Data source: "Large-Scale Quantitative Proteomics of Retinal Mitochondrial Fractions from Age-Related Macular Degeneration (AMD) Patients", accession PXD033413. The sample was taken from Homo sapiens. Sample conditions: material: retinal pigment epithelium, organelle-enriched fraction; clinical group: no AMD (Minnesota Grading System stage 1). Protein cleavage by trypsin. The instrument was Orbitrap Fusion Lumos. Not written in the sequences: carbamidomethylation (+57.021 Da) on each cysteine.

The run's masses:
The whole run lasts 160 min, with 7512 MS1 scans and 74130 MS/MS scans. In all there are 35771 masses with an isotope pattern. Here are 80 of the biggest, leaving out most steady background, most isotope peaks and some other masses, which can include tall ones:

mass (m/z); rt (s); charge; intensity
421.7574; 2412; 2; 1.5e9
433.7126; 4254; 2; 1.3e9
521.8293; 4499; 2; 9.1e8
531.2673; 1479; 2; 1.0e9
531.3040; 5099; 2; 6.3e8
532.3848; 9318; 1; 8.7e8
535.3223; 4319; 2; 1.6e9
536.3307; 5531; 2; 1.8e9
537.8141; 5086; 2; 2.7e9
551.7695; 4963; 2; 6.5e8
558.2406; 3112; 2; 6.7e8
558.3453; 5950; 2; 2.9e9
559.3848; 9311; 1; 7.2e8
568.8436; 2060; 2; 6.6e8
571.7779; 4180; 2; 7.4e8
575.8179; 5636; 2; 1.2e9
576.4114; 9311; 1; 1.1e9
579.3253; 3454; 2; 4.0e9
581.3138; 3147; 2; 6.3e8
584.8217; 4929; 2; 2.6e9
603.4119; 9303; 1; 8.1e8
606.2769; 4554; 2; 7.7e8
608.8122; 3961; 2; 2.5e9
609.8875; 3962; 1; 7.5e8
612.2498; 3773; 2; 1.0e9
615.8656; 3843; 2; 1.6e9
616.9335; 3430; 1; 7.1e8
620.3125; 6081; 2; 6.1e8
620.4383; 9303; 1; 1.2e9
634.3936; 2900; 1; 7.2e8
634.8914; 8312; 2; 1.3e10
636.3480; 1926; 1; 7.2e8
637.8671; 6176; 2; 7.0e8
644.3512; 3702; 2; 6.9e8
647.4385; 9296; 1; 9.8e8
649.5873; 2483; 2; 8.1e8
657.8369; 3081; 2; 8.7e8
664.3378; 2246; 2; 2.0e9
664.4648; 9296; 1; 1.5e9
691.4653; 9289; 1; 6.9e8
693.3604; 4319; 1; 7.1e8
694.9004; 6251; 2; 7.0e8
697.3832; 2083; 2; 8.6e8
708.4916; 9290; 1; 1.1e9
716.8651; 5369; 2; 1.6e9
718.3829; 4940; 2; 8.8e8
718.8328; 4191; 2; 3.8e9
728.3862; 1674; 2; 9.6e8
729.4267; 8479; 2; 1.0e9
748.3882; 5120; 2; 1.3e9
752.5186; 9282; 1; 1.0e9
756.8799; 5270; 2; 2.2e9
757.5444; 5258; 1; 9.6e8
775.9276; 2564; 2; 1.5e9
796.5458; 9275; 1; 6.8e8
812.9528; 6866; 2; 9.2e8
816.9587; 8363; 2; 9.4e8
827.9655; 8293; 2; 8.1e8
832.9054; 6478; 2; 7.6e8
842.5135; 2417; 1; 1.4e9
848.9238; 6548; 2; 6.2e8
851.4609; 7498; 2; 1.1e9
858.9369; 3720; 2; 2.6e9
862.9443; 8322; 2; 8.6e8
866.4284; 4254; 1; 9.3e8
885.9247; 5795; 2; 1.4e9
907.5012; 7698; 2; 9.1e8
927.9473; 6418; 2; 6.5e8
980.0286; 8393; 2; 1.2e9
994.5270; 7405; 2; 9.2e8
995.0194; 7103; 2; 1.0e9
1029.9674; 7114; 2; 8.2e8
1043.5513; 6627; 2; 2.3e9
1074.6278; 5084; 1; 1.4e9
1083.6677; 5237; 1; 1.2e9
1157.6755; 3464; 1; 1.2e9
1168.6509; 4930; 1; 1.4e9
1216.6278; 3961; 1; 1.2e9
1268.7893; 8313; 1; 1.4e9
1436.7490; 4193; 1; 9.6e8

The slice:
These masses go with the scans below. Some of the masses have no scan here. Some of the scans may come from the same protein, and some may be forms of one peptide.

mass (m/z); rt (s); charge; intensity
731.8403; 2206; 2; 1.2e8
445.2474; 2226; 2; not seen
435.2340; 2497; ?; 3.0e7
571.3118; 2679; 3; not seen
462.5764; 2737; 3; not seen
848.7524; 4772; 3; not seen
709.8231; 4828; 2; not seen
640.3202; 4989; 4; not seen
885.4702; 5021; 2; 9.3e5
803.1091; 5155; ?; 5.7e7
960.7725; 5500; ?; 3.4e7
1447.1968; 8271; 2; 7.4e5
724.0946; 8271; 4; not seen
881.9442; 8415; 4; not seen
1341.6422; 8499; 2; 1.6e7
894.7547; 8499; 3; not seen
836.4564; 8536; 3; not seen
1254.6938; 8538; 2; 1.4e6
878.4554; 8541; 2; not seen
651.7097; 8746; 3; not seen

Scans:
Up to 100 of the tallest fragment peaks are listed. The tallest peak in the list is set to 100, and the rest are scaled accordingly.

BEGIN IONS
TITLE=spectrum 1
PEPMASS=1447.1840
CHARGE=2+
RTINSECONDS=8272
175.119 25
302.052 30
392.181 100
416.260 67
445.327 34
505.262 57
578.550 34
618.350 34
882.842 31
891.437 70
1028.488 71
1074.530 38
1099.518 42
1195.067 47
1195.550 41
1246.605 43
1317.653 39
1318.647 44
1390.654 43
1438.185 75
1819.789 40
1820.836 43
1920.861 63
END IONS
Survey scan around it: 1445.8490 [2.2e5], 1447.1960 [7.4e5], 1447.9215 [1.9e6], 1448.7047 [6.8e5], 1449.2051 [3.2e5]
What each peak is: 175.119 = y1 +R; 416.260 = y3 +LQ; 891.437 = y7; 1028.488 = y8 +H; 1099.518 = y9 +A; 1246.605 = y10 +F; 1317.653 = y11 +A; 1920.861 = y18; 1195.067 = y22 2+; 392.181 = b3 +DLY; 505.262 = b4 +I; 618.350 = b5 +L; 1074.530 = b9; 1438.185 = p-H2O 2+; 1318.647 = y11 isotope
Peptide matches:
* DLYILMSHTSGSAAEAFAHTMQDLQR, highly likely
Source protein: Retinol-binding protein 3 (RBP3, P10745)

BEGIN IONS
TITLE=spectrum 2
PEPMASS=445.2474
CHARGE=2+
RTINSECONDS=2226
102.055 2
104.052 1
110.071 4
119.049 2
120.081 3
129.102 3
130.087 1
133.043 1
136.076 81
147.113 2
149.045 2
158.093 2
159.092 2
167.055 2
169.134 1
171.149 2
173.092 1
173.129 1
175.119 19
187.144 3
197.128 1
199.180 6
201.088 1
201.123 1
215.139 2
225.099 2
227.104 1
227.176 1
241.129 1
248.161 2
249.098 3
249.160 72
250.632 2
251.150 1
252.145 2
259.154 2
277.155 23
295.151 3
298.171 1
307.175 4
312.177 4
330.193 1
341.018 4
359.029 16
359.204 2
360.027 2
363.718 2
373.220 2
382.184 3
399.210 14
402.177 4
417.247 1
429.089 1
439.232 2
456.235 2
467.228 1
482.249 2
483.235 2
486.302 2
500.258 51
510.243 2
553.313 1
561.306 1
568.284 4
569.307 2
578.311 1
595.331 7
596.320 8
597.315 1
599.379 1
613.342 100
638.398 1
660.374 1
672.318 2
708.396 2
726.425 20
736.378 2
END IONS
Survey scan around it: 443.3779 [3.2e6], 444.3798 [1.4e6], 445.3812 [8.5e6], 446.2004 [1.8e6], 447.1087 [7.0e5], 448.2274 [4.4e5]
What each peak is: 175.119 = y1 +R; 312.177 = y2 +H; 399.210 = y3 +S; 500.258 = y4 +T; 250.632 = y4 2+; 613.342 = y5 +L; 307.175 = y5 2+; 726.425 = y6 +L; 363.718 = y6 2+; 277.155 = b2 +YL; 158.093 = y1-NH3; 295.151 = y2-NH3; 382.184 = y3-NH3; 482.249 = y4-H2O; 483.235 = y4-NH3; 595.331 = y5-H2O; 596.320 = y5-NH3; 298.171 = y5-H2O 2+; 249.160 = a2; 187.144 = int. LT-CO; 197.128 = int. LT-H2O; 199.180 = int. LL-CO; 215.139 = int. LT; 225.099 = int. SH; 227.176 = int. LL; 439.232 = int. LTSH; 110.071 = immonium H; 136.076 = immonium Y
Peptide matches:
* YLLTSHR, almost certain
Source protein: Retinol-binding protein 3 (RBP3, P10745)

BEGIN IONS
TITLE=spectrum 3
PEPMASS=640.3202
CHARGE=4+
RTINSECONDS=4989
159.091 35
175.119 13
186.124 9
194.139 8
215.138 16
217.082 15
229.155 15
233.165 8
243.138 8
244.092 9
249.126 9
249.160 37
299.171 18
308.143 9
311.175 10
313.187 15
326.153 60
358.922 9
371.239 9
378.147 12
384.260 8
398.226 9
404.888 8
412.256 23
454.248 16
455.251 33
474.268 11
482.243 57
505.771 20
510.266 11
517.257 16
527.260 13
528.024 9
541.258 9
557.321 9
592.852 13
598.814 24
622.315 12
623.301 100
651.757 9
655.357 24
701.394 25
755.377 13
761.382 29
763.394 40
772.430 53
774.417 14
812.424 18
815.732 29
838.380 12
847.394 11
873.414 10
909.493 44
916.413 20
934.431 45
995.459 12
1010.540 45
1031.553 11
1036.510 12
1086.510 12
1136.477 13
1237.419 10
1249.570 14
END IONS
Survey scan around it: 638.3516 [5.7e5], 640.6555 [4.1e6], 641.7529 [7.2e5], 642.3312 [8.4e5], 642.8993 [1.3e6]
What each peak is: 175.119 = y1 +R; 474.268 = y4 +VGE[Methyl]; 701.394 = y6 +QV; 772.430 = y7 +A; 909.493 = y8 +H; 455.251 = y8 2+; 1010.540 = y9 +T; 505.771 = y9 2+; 598.814 = y10 2+ +W; 655.357 = y11 2+ +L; 763.394 = y13 2+ +SE; 761.382 = y20 3+; 815.732 = y21 3+ +Y; 847.394 = b7; 934.431 = b8 +S; 517.257 = b9 2+ +V; 1249.570 = b11 +SE; 916.413 = b8-H2O; 249.160 = a2; 217.082 = int. SE; 299.171 = int. AQV; 159.091 = immonium W
Peptide matches:
* IYSRPDDSVSELWTHAQVVGE[Methyl]R, highly likely
Source protein: Retinol-binding protein 3 (RBP3, P10745)

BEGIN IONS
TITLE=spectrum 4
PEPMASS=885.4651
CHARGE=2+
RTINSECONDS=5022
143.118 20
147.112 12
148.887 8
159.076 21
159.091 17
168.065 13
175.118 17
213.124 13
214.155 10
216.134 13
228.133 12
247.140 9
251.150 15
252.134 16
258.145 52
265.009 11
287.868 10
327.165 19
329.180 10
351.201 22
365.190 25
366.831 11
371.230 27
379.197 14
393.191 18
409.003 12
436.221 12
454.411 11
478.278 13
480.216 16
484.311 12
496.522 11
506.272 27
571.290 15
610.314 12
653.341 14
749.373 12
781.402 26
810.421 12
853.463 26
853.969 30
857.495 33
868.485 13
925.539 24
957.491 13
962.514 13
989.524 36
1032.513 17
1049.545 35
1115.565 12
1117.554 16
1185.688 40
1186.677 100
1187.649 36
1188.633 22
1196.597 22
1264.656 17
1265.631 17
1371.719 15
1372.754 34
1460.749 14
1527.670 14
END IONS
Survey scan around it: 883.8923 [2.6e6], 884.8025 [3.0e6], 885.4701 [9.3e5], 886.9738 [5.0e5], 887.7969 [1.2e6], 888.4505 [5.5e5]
What each peak is: 147.112 = y1 +K; 365.190 = y3 +M[Oxidation]A; 480.216 = y4 +D; 989.524 = y9; 1264.656 = y11 +FQ; 393.191 = b4; 506.272 = b5 +L; 653.341 = b6 +F; 781.402 = b7 +Q; 925.539 = y9-CH4SO; 228.133 = a3; 478.278 = a5; 853.463 = p-CH4SO 2+; 853.969 = p-CH4SO 2+ isotope
Peptide matches:
* GPTHLFQPSLVLDM[Oxidation]AK, more likely than not
Source protein: Retinol-binding protein 3 (RBP3, P10745), if the peptide is right

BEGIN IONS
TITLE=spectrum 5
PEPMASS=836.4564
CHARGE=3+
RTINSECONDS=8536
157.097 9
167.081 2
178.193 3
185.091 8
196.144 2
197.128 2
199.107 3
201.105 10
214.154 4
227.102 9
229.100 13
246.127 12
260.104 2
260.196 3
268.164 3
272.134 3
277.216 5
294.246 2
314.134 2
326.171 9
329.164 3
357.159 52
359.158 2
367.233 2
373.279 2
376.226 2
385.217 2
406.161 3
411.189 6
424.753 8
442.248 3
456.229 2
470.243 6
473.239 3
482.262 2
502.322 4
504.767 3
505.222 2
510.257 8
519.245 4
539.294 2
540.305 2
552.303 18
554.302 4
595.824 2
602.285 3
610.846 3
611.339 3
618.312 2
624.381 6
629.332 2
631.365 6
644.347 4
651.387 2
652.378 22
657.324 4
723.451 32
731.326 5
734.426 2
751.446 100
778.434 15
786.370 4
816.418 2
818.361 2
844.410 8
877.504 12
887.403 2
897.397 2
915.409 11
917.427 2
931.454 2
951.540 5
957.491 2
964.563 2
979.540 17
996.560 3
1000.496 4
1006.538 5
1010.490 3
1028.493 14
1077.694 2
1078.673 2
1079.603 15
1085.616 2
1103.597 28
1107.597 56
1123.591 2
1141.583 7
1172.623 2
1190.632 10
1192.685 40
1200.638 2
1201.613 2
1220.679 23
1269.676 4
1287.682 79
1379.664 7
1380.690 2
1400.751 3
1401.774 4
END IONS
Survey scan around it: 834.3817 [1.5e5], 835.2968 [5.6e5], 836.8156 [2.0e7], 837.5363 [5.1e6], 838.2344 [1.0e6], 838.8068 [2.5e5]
What each peak is: 260.196 = y2 +IK; 373.279 = y3 +L; 502.322 = y4 +E; 631.365 = y5 +E; 778.434 = y6 +F; 877.504 = y7 +V; 1006.538 = y8 +E; 1103.597 = y9 +P; 552.303 = y9 2+; 1190.632 = y10 +S; 595.824 = y10 2+; 1287.682 = y11 +P; 644.347 = y11 2+; 272.134 = b2 +DR; 385.217 = b3 +I; 539.294 = b5 +PG; 652.378 = b6 +I; 751.446 = b7 +V; 376.226 = b7 2+; 424.753 = b8 2+ +P; 979.540 = b9 +M; 1107.597 = b10 +Q; 554.302 = b10 2+; 1220.679 = b11 +I; 610.846 = b11 2+; 1172.623 = y10-H2O; 1269.676 = y11-H2O; 734.426 = b7-NH3; 624.381 = a6; 723.451 = a7; 951.540 = a9; 1079.603 = a10; 1192.685 = a11; 157.097 = int. PS-CO; 167.081 = int. PS-H2O; 185.091 = int. PS; 197.128 = int. VP; 199.107 = int. PE-CO; 201.105 = int. PM-CO; 227.102 = int. PE; 229.100 = int. PM; 260.104 = int. MQ; 268.164 = int. IPG; 314.134 = int. SPE; 326.171 = int. PEV; 357.159 = int. PMQ; 367.233 = int. PGIV; 406.161 = int. FEE; 411.189 = int. PSPE; 456.229 = int. VPMQ; 470.243 = int. PMQI; 473.239 = int. PEVF; 510.257 = int. PSPEV; 519.245 = int. FEEL; 602.285 = int. PEVFE; 657.324 = int. PSPEVF; 731.326 = int. PEVFEE
Peptide matches:
* DRIPGIVPMQIPSPEVFEELIK, almost certain
Source protein: Retinol-binding protein 3 (RBP3, P10745)

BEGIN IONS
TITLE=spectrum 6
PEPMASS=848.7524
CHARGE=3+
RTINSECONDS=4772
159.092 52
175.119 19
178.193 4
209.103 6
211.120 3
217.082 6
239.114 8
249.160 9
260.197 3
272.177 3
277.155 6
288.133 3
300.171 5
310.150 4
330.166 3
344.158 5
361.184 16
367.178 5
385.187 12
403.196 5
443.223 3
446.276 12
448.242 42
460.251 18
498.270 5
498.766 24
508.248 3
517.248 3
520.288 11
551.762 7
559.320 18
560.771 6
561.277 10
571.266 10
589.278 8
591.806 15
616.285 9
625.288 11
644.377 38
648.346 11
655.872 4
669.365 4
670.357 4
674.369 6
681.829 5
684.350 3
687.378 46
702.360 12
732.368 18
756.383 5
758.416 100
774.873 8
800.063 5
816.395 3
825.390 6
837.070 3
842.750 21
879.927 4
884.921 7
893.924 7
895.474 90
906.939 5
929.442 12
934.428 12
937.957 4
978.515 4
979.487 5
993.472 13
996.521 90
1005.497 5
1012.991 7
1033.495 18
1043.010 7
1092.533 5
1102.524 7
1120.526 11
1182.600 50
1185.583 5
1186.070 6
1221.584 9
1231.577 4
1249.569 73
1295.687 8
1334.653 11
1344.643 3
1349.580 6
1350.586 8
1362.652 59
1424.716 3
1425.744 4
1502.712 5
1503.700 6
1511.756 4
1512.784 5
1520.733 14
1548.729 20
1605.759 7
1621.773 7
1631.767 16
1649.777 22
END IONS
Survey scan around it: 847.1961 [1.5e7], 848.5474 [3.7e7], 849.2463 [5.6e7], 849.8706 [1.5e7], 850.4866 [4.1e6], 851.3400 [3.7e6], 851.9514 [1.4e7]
Against scan 3, this peptide measures about 14.02 Da lighter. The peaks in common include that scan's b8, b9 2+, b11 and y1. Moved by the same mass, divided by the ion's charge: that scan's y4 to 460.251, y6 to 687.378, y7 to 758.416, y8 to 895.474, y8 2+ to 448.242.
What each peak is: 175.119 = y1 +R; 361.184 = y3 +GE; 460.251 = y4 +V; 559.320 = y5 +V; 687.378 = y6 +Q; 758.416 = y7 +A; 895.474 = y8 +H; 448.242 = y8 2+; 996.521 = y9 +T; 498.766 = y9 2+; 1182.600 = y10 +W; 591.806 = y10 2+; 1295.687 = y11 +L; 648.346 = y11 2+; 1424.716 = y12 +E; 1511.756 = y13 +S; 756.383 = y13 2+; 906.939 = y16 2+ +DSV; 1012.991 = y18 2+ +PD; 277.155 = b2 +IY; 520.288 = b4 +SR; 732.368 = b6 +PD; 934.428 = b8 +DS; 1033.495 = b9 +V; 517.248 = b9 2+; 1120.526 = b10 +S; 560.771 = b10 2+; 1249.569 = b11 +E; 625.288 = b11 2+; 1362.652 = b12 +L; 681.829 = b12 2+; 1548.729 = b13 +W; 774.873 = b13 2+; 1649.777 = b14 +T; 825.390 = b14 2+; 893.924 = b15 2+ +H; 929.442 = b16 2+ +A; 993.472 = b17 2+ +Q; 1043.010 = b18 2+ +V; 1092.533 = b19 2+ +V; 344.158 = y3-NH3; 443.223 = y4-NH3; 669.365 = y6-H2O; 670.357 = y6-NH3; 978.515 = y9-H2O; 979.487 = y9-NH3; 300.171 = b5-H2O 2+; 508.248 = b9-H2O 2+; 1102.524 = b10-H2O; 551.762 = b10-H2O 2+; 616.285 = b11-H2O 2+; 1344.643 = b12-H2O; 1631.767 = b14-H2O; 816.395 = b14-H2O 2+; 884.921 = b15-H2O 2+; 249.160 = a2; 1005.497 = a9; 1334.653 = a12; 1520.733 = a13; 842.750 = p-H2O 3+; 209.103 = int. HA; 211.120 = int. TH-CO; 217.082 = int. SE; 239.114 = int. TH; 288.133 = int. WT; 310.150 = int. THA; 330.166 = int. SEL; 159.092 = immonium W
Peptide matches:
* IYSRPDDSVSELWTHAQVVGER, almost certain
Source protein: Retinol-binding protein 3 (RBP3, P10745)

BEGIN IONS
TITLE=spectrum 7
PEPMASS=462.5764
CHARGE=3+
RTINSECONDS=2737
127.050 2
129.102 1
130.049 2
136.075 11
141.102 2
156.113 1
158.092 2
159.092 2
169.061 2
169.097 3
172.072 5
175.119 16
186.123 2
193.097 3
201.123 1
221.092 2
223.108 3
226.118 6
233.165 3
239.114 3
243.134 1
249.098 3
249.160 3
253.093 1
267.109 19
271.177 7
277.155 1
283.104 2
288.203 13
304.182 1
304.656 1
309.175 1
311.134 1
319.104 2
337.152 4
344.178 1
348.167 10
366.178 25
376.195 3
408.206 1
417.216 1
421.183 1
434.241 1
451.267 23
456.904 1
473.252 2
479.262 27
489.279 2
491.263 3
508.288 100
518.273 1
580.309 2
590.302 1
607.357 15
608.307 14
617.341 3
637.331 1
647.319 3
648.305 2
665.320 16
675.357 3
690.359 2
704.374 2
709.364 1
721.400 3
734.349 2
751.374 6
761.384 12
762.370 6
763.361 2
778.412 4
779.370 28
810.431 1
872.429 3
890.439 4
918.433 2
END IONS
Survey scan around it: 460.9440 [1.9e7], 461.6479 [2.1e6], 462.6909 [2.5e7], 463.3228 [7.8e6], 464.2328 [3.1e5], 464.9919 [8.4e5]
What each peak is: 175.119 = y1 +R; 288.203 = y2 +L; 451.267 = y3 +Y; 508.288 = y4 +G; 607.357 = y5 +V; 304.182 = y5 2+; 721.400 = y6 +N; 267.109 = b2 +HE; 366.178 = b3 +V; 479.262 = b4 +L; 608.307 = b5 +E; 304.656 = b5 2+; 665.320 = b6 +G; 779.370 = b7 +N; 158.092 = y1-NH3; 271.177 = y2-NH3; 434.241 = y3-NH3; 491.263 = y4-NH3; 704.374 = y6-NH3; 890.439 = y8-NH3; 249.098 = b2-H2O; 348.167 = b3-H2O; 647.319 = b6-H2O; 918.433 = b9-NH3; 239.114 = a2; 580.309 = a5; 637.331 = a6; 751.374 = a7; 456.904 = p-NH3 3+; 172.072 = int. GN; 193.097 = int. GY-CO; 221.092 = int. GY; 243.134 = int. LE; 249.160 = int. YL-CO; 277.155 = int. YL; 136.075 = immonium Y
Peptide matches:
* HEVLEGNVGYLR, almost certain
Source protein: Retinol-binding protein 3 (RBP3, P10745)

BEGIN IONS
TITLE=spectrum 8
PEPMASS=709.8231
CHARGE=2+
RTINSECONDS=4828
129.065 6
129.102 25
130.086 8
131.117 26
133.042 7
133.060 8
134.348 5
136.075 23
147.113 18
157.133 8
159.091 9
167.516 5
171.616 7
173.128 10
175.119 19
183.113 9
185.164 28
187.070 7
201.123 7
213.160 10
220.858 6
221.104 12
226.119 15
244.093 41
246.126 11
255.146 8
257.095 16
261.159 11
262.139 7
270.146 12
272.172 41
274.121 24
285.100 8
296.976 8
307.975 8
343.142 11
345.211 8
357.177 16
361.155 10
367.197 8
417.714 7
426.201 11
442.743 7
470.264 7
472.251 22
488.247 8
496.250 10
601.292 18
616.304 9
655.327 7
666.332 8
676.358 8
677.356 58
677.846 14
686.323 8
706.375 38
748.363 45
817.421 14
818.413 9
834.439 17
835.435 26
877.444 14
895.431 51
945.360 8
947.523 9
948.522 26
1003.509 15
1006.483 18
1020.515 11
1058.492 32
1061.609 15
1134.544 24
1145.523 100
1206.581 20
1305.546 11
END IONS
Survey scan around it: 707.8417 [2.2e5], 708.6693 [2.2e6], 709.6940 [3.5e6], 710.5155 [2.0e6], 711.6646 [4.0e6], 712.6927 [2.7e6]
What each peak is: 175.119 = y1 +R; 272.172 = y2 +P; 472.251 = y4 +AE; 601.292 = y5 +E; 748.363 = y6 +F; 895.431 = y7 +F; 1058.492 = y8 +Y; 1145.523 = y9 +S; 1305.546 = y10 +C; 274.121 = b2 +LC; 361.155 = b3 +S; 255.146 = y2-NH3; 343.142 = b3-H2O; 246.126 = a2; 133.042 = immonium C(cam); 136.075 = immonium Y
Peptide matches:
* LCSYFFEAEPR, almost certain
Source protein: Retinol-binding protein 3 (RBP3, P10745)

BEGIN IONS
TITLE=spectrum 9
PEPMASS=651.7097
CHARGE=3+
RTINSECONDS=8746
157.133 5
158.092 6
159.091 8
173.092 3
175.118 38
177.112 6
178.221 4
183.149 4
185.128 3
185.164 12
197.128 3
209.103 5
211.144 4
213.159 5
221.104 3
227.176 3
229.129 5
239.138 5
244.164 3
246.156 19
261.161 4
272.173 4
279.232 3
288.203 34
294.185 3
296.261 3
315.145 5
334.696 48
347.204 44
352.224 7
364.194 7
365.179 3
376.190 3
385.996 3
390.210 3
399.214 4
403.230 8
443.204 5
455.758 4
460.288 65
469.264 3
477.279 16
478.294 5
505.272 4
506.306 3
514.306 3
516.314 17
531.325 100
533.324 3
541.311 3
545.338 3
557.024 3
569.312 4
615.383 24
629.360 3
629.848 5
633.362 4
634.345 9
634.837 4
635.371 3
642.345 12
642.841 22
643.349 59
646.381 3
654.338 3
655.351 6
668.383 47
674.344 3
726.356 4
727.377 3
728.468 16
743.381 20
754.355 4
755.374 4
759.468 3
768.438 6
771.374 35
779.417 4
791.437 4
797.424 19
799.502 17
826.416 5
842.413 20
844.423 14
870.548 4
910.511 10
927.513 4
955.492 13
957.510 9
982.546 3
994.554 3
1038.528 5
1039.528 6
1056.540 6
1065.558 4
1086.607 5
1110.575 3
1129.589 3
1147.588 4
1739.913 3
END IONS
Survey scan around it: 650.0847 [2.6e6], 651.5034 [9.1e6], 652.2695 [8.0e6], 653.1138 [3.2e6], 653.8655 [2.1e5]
What each peak is: 175.118 = y1 +R; 288.203 = y2 +L; 403.230 = y3 +D; 516.314 = y4 +I; 615.383 = y5 +V; 728.468 = y6 +L; 799.502 = y7 +A; 870.548 = y8 +A; 1086.607 = y10 +DT; 213.159 = b2 +LV; 655.351 = b5 +WQQ; 768.438 = b6 +L; 982.546 = b8 +VD; 158.092 = y1-NH3; 1065.558 = b9-H2O; 185.164 = a2; 443.204 = int. WQQ; 159.091 = immonium W
Peptide matches:
* LVWQQLVDTAALVIDLR, almost certain
Source protein: Retinol-binding protein 3 (RBP3, P10745)

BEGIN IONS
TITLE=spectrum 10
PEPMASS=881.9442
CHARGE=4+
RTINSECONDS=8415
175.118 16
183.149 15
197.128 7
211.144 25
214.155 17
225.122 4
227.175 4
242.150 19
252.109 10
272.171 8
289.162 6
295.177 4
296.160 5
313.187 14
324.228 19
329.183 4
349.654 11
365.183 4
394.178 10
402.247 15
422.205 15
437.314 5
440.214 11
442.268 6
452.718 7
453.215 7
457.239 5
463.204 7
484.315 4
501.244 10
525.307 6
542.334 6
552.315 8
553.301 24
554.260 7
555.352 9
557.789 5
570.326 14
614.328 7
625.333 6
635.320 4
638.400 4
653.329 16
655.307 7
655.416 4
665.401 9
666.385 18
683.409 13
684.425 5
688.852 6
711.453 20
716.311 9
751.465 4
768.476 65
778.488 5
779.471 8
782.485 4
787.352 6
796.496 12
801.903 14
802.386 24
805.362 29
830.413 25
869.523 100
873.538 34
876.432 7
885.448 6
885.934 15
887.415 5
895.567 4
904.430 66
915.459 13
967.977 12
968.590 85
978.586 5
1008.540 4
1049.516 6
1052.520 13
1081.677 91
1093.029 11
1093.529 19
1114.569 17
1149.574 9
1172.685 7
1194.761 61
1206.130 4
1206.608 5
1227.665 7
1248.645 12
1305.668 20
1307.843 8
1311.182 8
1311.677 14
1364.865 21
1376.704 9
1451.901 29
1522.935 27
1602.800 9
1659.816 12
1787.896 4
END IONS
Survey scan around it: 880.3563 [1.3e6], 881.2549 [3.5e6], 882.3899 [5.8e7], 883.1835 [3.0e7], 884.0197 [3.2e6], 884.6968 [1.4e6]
What each peak is: 175.118 = y1 +R; 453.215 = y3 +YD; 554.260 = y4 +T; 655.307 = y5 +T; 802.386 = y6 +F; 915.459 = y7 +L; 1052.520 = y8 +H; 1248.645 = y10 +PV; 1305.668 = y11 +G; 653.329 = y11 2+; 1376.704 = y12 +A; 688.852 = y12 2+; 1602.800 = y14 +PE; 801.903 = y14 2+; 1659.816 = y15 +G; 830.413 = y15 2+; 1787.896 = y16 +Q; 967.977 = y17 2+ +F; 1049.516 = y18 2+ +Y; 1093.029 = y19 2+ +S; 1149.574 = y20 2+ +L; 1311.182 = y23 2+ +PLL; 252.109 = b2 +HN; 463.204 = b5 +PGG; 805.362 = b9; 904.430 = b10 +V; 452.718 = b10 2+; 501.244 = b11 2+ +P; 1114.569 = b12 +L; 557.789 = b12 2+; 1227.665 = b13 +L; 614.328 = b13 2+; 885.448 = y16-H2O 2+; 885.934 = y16-NH3 2+; 716.311 = b8-H2O; 787.352 = b9-H2O; 394.178 = b9-H2O 2+; 887.415 = b10-NH3; 876.432 = a10; 324.228 = int. PLL; 437.314 = int. PLLL; 1093.529 = y19 2+ isotope; 1311.677 = y23 2+ isotope
Peptide matches:
* HNPGGPSSAVPLLLSYFQGPEAGPVHLFTTYDR, almost certain
Source protein: Retinol-binding protein 3 (RBP3, P10745)

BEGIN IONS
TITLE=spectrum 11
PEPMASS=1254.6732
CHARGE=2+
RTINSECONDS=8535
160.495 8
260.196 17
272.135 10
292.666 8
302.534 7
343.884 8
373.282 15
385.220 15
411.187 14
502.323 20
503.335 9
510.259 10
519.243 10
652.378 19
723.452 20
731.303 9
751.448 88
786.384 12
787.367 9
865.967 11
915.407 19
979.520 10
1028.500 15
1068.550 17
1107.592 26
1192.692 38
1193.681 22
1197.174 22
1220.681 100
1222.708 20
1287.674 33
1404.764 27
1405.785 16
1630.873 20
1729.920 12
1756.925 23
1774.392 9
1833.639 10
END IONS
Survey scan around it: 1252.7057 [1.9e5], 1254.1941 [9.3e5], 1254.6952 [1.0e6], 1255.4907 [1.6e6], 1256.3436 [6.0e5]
What each peak is: 260.196 = y2 +IK; 373.282 = y3 +L; 502.323 = y4 +E; 1287.674 = y11; 1756.925 = y15; 272.135 = b2 +DR; 385.220 = b3 +I; 652.378 = b6 +PGI; 751.448 = b7 +V; 979.520 = b9 +PM; 1107.592 = b10 +Q; 1220.681 = b11 +I; 1404.764 = b13 +PS; 1630.873 = b15 +PE; 1729.920 = b16 +V; 723.452 = a7; 1192.692 = a11; 411.187 = int. PSPE; 510.259 = int. PSPEV; 519.243 = int. FEEL
Peptide matches:
* DRIPGIVPMQIPSPEVFEELIK as its M+1 isotope, highly likely
Source protein: Retinol-binding protein 3 (RBP3, P10745)

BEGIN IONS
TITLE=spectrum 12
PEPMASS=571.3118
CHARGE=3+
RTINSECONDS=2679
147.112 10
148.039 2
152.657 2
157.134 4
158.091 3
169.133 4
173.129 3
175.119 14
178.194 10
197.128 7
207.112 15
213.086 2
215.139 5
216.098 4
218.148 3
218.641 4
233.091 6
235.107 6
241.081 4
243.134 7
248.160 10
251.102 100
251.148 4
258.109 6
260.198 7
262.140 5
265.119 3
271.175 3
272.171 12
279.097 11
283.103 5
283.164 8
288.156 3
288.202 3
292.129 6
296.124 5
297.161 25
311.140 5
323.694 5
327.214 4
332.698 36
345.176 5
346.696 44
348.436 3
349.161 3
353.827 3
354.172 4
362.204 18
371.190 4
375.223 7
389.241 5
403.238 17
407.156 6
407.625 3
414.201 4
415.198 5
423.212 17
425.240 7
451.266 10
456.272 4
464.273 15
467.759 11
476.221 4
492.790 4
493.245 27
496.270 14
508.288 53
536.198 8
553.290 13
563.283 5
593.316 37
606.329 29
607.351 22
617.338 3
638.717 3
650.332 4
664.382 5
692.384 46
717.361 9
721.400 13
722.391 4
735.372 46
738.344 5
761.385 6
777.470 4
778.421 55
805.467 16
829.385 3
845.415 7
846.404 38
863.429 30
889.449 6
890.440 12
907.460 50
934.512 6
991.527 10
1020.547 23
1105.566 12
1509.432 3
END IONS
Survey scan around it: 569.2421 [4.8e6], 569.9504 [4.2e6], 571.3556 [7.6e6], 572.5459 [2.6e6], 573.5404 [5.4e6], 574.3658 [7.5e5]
Relative to scan 7, the neutral mass is about 326.21 Da heavier. Recurring here: scan 7's y1, y2, y3, y4, y5 and y6. Shifted by that mass, divided by the ion's charge: that scan's b2 to 593.316 (b5 here), b3 to 692.384 (b6 here), b4 to 805.467 (b7 here), b5 to 934.512 (b8 here), b5 2+ to 467.759 (b8 2+ here).
What each peak is: 175.119 = y1 +R; 288.202 = y2 +L; 451.266 = y3 +Y; 508.288 = y4 +G; 607.351 = y5 +V; 721.400 = y6 +N; 778.421 = y7 +G; 907.460 = y8 +E; 1020.547 = y9 +L; 327.214 = b3 +GLR; 464.273 = b4 +H; 593.316 = b5 +E; 297.161 = b5 2+; 692.384 = b6 +V; 346.696 = b6 2+; 805.467 = b7 +L; 403.238 = b7 2+; 934.512 = b8 +E; 467.759 = b8 2+; 991.527 = b9 +G; 496.270 = b9 2+; 1105.566 = b10 +N; 553.290 = b10 2+; 158.091 = y1-NH3; 271.175 = y2-NH3; 889.449 = y8-H2O; 890.440 = y8-NH3; 288.156 = b5-H2O 2+; 777.470 = a7; 215.139 = int. LE-CO; 243.134 = int. LE; 414.201 = int. LEGN; 423.212 = int. RHE
Peptide matches:
* GLRHEVLEGNVGYLR, almost certain
Source protein: Retinol-binding protein 3 (RBP3, P10745)

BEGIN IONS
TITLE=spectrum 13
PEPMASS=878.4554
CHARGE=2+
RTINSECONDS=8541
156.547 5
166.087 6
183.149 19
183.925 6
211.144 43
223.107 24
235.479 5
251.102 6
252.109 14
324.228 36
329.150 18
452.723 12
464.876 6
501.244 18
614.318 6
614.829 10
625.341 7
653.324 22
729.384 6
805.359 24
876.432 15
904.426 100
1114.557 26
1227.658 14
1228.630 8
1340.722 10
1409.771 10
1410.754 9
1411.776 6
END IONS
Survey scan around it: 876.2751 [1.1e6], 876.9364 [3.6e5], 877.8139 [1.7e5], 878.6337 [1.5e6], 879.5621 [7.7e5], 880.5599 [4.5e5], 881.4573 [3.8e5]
Compared with scan 10, this peptide measures about 1768.85 Da lighter. Shared peaks include scan 10's b2, b9, b10, b10 2+, b11 2+, b12 and b13.
What each peak is: 166.087 = y1 +F; 329.150 = y2 +Y; 252.109 = b2 +HN; 805.359 = b9; 904.426 = b10 +V; 452.723 = b10 2+; 501.244 = b11 2+ +P; 1114.557 = b12 +L; 1227.658 = b13 +L; 1340.722 = b14 +L; 1409.771 = b15-H2O; 1410.754 = b15-NH3; 876.432 = a10; 183.149 = int. PL-CO; 211.144 = int. PL; 223.107 = int. SY-CO; 251.102 = int. SY; 324.228 = int. PLL
Peptide matches:
* HNPGGPSSAVPLLLSYF, almost certain
Source protein: Retinol-binding protein 3 (RBP3, P10745)

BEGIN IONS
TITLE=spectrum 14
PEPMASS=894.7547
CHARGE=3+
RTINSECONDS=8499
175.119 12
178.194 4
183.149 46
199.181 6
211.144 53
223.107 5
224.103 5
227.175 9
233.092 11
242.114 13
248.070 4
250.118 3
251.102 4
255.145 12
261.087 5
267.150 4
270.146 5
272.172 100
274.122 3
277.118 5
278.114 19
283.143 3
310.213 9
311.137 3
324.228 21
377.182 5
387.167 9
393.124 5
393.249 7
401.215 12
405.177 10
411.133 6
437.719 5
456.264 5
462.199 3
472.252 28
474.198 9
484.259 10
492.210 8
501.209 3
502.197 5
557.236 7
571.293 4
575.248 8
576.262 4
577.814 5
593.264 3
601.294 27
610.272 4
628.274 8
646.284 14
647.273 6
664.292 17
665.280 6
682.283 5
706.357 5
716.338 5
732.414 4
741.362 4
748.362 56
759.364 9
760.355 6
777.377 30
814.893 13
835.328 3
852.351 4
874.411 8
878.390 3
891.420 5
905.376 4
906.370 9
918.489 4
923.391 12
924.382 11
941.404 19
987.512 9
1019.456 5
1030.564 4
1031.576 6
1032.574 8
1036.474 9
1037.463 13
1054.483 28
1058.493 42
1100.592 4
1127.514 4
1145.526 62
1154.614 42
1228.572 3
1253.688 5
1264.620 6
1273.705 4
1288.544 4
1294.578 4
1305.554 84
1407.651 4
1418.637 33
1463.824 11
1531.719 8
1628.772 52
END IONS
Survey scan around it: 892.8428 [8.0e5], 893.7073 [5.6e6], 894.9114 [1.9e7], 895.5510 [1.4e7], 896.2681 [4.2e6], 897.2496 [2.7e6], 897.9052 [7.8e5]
Relative to scan 8, this peptide measures about 1263.61 Da heavier. The peaks in common include scan 8's y1, y2, y4, y5, y6, y8, y9 and y10.
What each peak is: 175.119 = y1 +R; 272.172 = y2 +P; 401.215 = y3 +E; 472.252 = y4 +A; 601.294 = y5 +E; 748.362 = y6 +F; 1058.493 = y8 +YF; 1145.526 = y9 +S; 1305.554 = y10 +C; 1418.637 = y11 +L; 1531.719 = y12 +L; 1628.772 = y13 +P; 814.893 = y13 2+; 278.114 = b2 +YN; 682.283 = b6; 941.404 = b9 +STA; 1054.483 = b10 +I; 1264.620 = b12 +PL; 255.145 = y2-NH3; 1127.514 = y9-H2O; 261.087 = b2-NH3; 501.209 = b5-H2O; 502.197 = b5-NH3; 852.351 = b8-H2O; 923.391 = b9-H2O; 924.382 = b9-NH3; 1036.474 = b10-H2O; 1037.463 = b10-NH3; 250.118 = a2; 183.149 = int. IP-CO; 199.181 = int. LL-CO; 211.144 = int. IP; 223.107 = int. SY-CO; 224.103 = int. PGS-H2O; 227.175 = int. LL; 233.092 = int. SY-H2O; 242.114 = int. PGS; 248.070 = int. CS; 251.102 = int. SY; 274.122 = int. LC; 277.118 = int. FE; 283.143 = int. YF-CO; 311.137 = int. YF; 324.228 = int. IPL; 393.124 = int. CSY-H2O; 405.177 = int. PGSY; 411.133 = int. CSY; 484.259 = int. PLLC; 492.210 = int. PGSYS; 571.293 = int. PLLCS
Peptide matches:
* YNPGSYSTAIPLLCSYFFEAEPR, almost certain
Source protein: Retinol-binding protein 3 (RBP3, P10745)

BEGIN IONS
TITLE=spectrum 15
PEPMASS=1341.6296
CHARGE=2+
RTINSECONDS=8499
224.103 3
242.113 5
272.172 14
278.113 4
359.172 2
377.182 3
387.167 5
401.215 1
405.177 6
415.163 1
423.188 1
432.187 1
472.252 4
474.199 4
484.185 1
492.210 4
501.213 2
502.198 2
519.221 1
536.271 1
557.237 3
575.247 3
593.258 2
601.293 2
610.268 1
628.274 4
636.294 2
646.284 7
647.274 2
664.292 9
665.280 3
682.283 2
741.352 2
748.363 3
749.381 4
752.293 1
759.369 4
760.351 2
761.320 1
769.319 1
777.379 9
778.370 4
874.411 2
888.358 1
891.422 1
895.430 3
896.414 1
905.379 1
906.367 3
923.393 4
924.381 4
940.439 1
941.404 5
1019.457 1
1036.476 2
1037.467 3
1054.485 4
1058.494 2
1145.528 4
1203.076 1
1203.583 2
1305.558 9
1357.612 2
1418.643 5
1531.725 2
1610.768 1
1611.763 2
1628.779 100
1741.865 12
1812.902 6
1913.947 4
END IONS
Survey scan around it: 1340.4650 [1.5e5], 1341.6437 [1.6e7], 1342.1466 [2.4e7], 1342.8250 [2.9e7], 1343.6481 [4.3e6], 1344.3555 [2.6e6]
The same neutral mass as scan 14, in a different charge state and at about the same time. Recurring here: scan 14's y5, y6, y8, y9, y10, y11, y12 and y13.
What each peak is: 272.172 = y2 +PR; 401.215 = y3 +E; 472.252 = y4 +A; 601.293 = y5 +E; 748.363 = y6 +F; 895.430 = y7 +F; 1058.494 = y8 +Y; 1145.528 = y9 +S; 1305.558 = y10 +C; 1418.643 = y11 +L; 1531.725 = y12 +L; 1628.779 = y13 +P; 1741.865 = y14 +I; 1812.902 = y15 +A; 1913.947 = y16 +T; 1203.076 = y21 2+; 278.113 = b2 +YN; 432.187 = b4 +PG; 519.221 = b5 +S; 682.283 = b6 +Y; 769.319 = b7 +S; 941.404 = b9 +TA; 1054.485 = b10 +I; 1610.768 = y13-H2O; 1611.763 = y13-NH3; 415.163 = b4-NH3; 501.213 = b5-H2O; 502.198 = b5-NH3; 752.293 = b7-NH3; 923.393 = b9-H2O; 924.381 = b9-NH3; 1036.476 = b10-H2O; 1037.467 = b10-NH3; 224.103 = int. PGS-H2O; 242.113 = int. PGS; 405.177 = int. PGSY; 423.188 = int. YSTA; 492.210 = int. PGSYS; 593.258 = int. PGSYST; 1203.583 = y21 2+ isotope
Peptide matches:
* YNPGSYSTAIPLLCSYFFEAEPR, almost certain
Source protein: Retinol-binding protein 3 (RBP3, P10745)

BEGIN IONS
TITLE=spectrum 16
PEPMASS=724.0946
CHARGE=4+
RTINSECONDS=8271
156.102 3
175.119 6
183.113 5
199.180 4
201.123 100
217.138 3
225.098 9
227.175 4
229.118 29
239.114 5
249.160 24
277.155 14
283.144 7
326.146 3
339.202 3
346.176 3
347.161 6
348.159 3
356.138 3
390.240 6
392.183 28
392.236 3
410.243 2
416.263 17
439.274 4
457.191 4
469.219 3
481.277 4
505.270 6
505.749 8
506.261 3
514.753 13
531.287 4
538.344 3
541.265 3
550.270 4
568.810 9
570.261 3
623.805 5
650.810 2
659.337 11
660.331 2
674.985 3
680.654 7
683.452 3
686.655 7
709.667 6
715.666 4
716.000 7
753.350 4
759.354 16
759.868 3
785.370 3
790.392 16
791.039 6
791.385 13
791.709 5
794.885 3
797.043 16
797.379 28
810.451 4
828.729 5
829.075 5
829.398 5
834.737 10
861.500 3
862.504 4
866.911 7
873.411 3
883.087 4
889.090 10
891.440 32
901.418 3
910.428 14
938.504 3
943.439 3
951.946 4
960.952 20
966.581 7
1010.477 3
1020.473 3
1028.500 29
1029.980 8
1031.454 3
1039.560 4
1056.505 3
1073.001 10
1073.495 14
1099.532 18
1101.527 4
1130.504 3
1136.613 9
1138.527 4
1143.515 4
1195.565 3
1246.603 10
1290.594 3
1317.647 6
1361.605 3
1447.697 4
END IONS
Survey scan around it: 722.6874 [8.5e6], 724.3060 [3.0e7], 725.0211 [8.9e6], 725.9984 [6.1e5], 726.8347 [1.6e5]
Same neutral mass as scan 1, at another charge and at about the same time. Recurring here: scan 1's b4, y1, y3, y7, y8, y9, y10 and y11.
What each peak is: 175.119 = y1 +R; 416.263 = y3 +LQ; 531.287 = y4 +D; 790.392 = y6 +MQ; 891.440 = y7 +T; 1028.500 = y8 +H; 514.753 = y8 2+; 1099.532 = y9 +A; 550.270 = y9 2+; 1246.603 = y10 +F; 623.805 = y10 2+; 1317.647 = y11 +A; 794.885 = y14 2+ +AAE; 866.911 = y16 2+ +GS; 910.428 = y17 2+ +S; 960.952 = y18 2+ +T; 686.655 = y19 3+ +H; 1073.001 = y20 2+ +S; 715.666 = y20 3+; 1138.527 = y21 2+ +M; 797.043 = y22 3+ +L; 834.737 = y23 3+ +I; 889.090 = y24 3+ +Y; 229.118 = b2 +DL; 392.183 = b3 +Y; 505.270 = b4 +I; 1447.697 = b14; 1010.477 = y8-H2O; 505.749 = y8-H2O 2+; 541.265 = y9-H2O 2+; 650.810 = y11-NH3 2+; 829.398 = y15-H2O 2+; 901.418 = y17-H2O 2+; 951.946 = y18-H2O 2+; 1020.473 = y19-H2O 2+; 201.123 = a2; 199.180 = int. IL-CO; 225.098 = int. SH; 227.175 = int. IL; 239.114 = int. HT; 249.160 = int. LY-CO; 277.155 = int. LY; 326.146 = int. SHT; 348.159 = int. EAF; 356.138 = int. MSH; 390.240 = int. LYI; 457.191 = int. MSHT; 716.000 = y20 3+ isotope; 797.379 = y22 3+ isotope; 1073.495 = y20 2+ isotope
Peptide matches:
* DLYILMSHTSGSAAEAFAHTMQDLQR, almost certain
Source protein: Retinol-binding protein 3 (RBP3, P10745)

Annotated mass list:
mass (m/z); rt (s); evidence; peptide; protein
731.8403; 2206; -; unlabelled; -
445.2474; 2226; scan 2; YLLTSHR; RBP3
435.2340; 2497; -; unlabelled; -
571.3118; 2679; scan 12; GLRHEVLEGNVGYLR; RBP3
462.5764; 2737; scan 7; HEVLEGNVGYLR; RBP3
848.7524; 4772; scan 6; IYSRPDDSVSELWTHAQVVGER; RBP3
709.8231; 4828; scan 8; LCSYFFEAEPR; RBP3
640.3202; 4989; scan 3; IYSRPDDSVSELWTHAQVVGE[Methyl]R; RBP3
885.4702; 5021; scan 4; GPTHLFQPSLVLDM[Oxidation]AK (uncertain); RBP3, if the peptide is right
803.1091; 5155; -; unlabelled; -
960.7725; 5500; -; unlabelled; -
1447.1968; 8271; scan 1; DLYILMSHTSGSAAEAFAHTMQDLQR; RBP3
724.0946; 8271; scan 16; DLYILMSHTSGSAAEAFAHTMQDLQR; RBP3
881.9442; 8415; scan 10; HNPGGPSSAVPLLLSYFQGPEAGPVHLFTTYDR; RBP3
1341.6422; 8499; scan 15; YNPGSYSTAIPLLCSYFFEAEPR; RBP3
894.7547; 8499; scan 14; YNPGSYSTAIPLLCSYFFEAEPR; RBP3
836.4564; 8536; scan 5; DRIPGIVPMQIPSPEVFEELIK; RBP3
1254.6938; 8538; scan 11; DRIPGIVPMQIPSPEVFEELIK as its M+1 isotope; RBP3
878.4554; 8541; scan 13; HNPGGPSSAVPLLLSYF; RBP3
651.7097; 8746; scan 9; LVWQQLVDTAALVIDLR; RBP3

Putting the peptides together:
- Scans 1, 2, 3, 5, 6, 7, 8, 9, 10, 11, 12, 13, 14, 15 and 16: 11 peptides of Retinol-binding protein 3 (RBP3, P10745). These scans cover residues 120-134, 480-512, 538-544, 767-806, 839-864, 1009-1030 and 1111-1132 of its 1247 residues. Scan 4 may belong here too.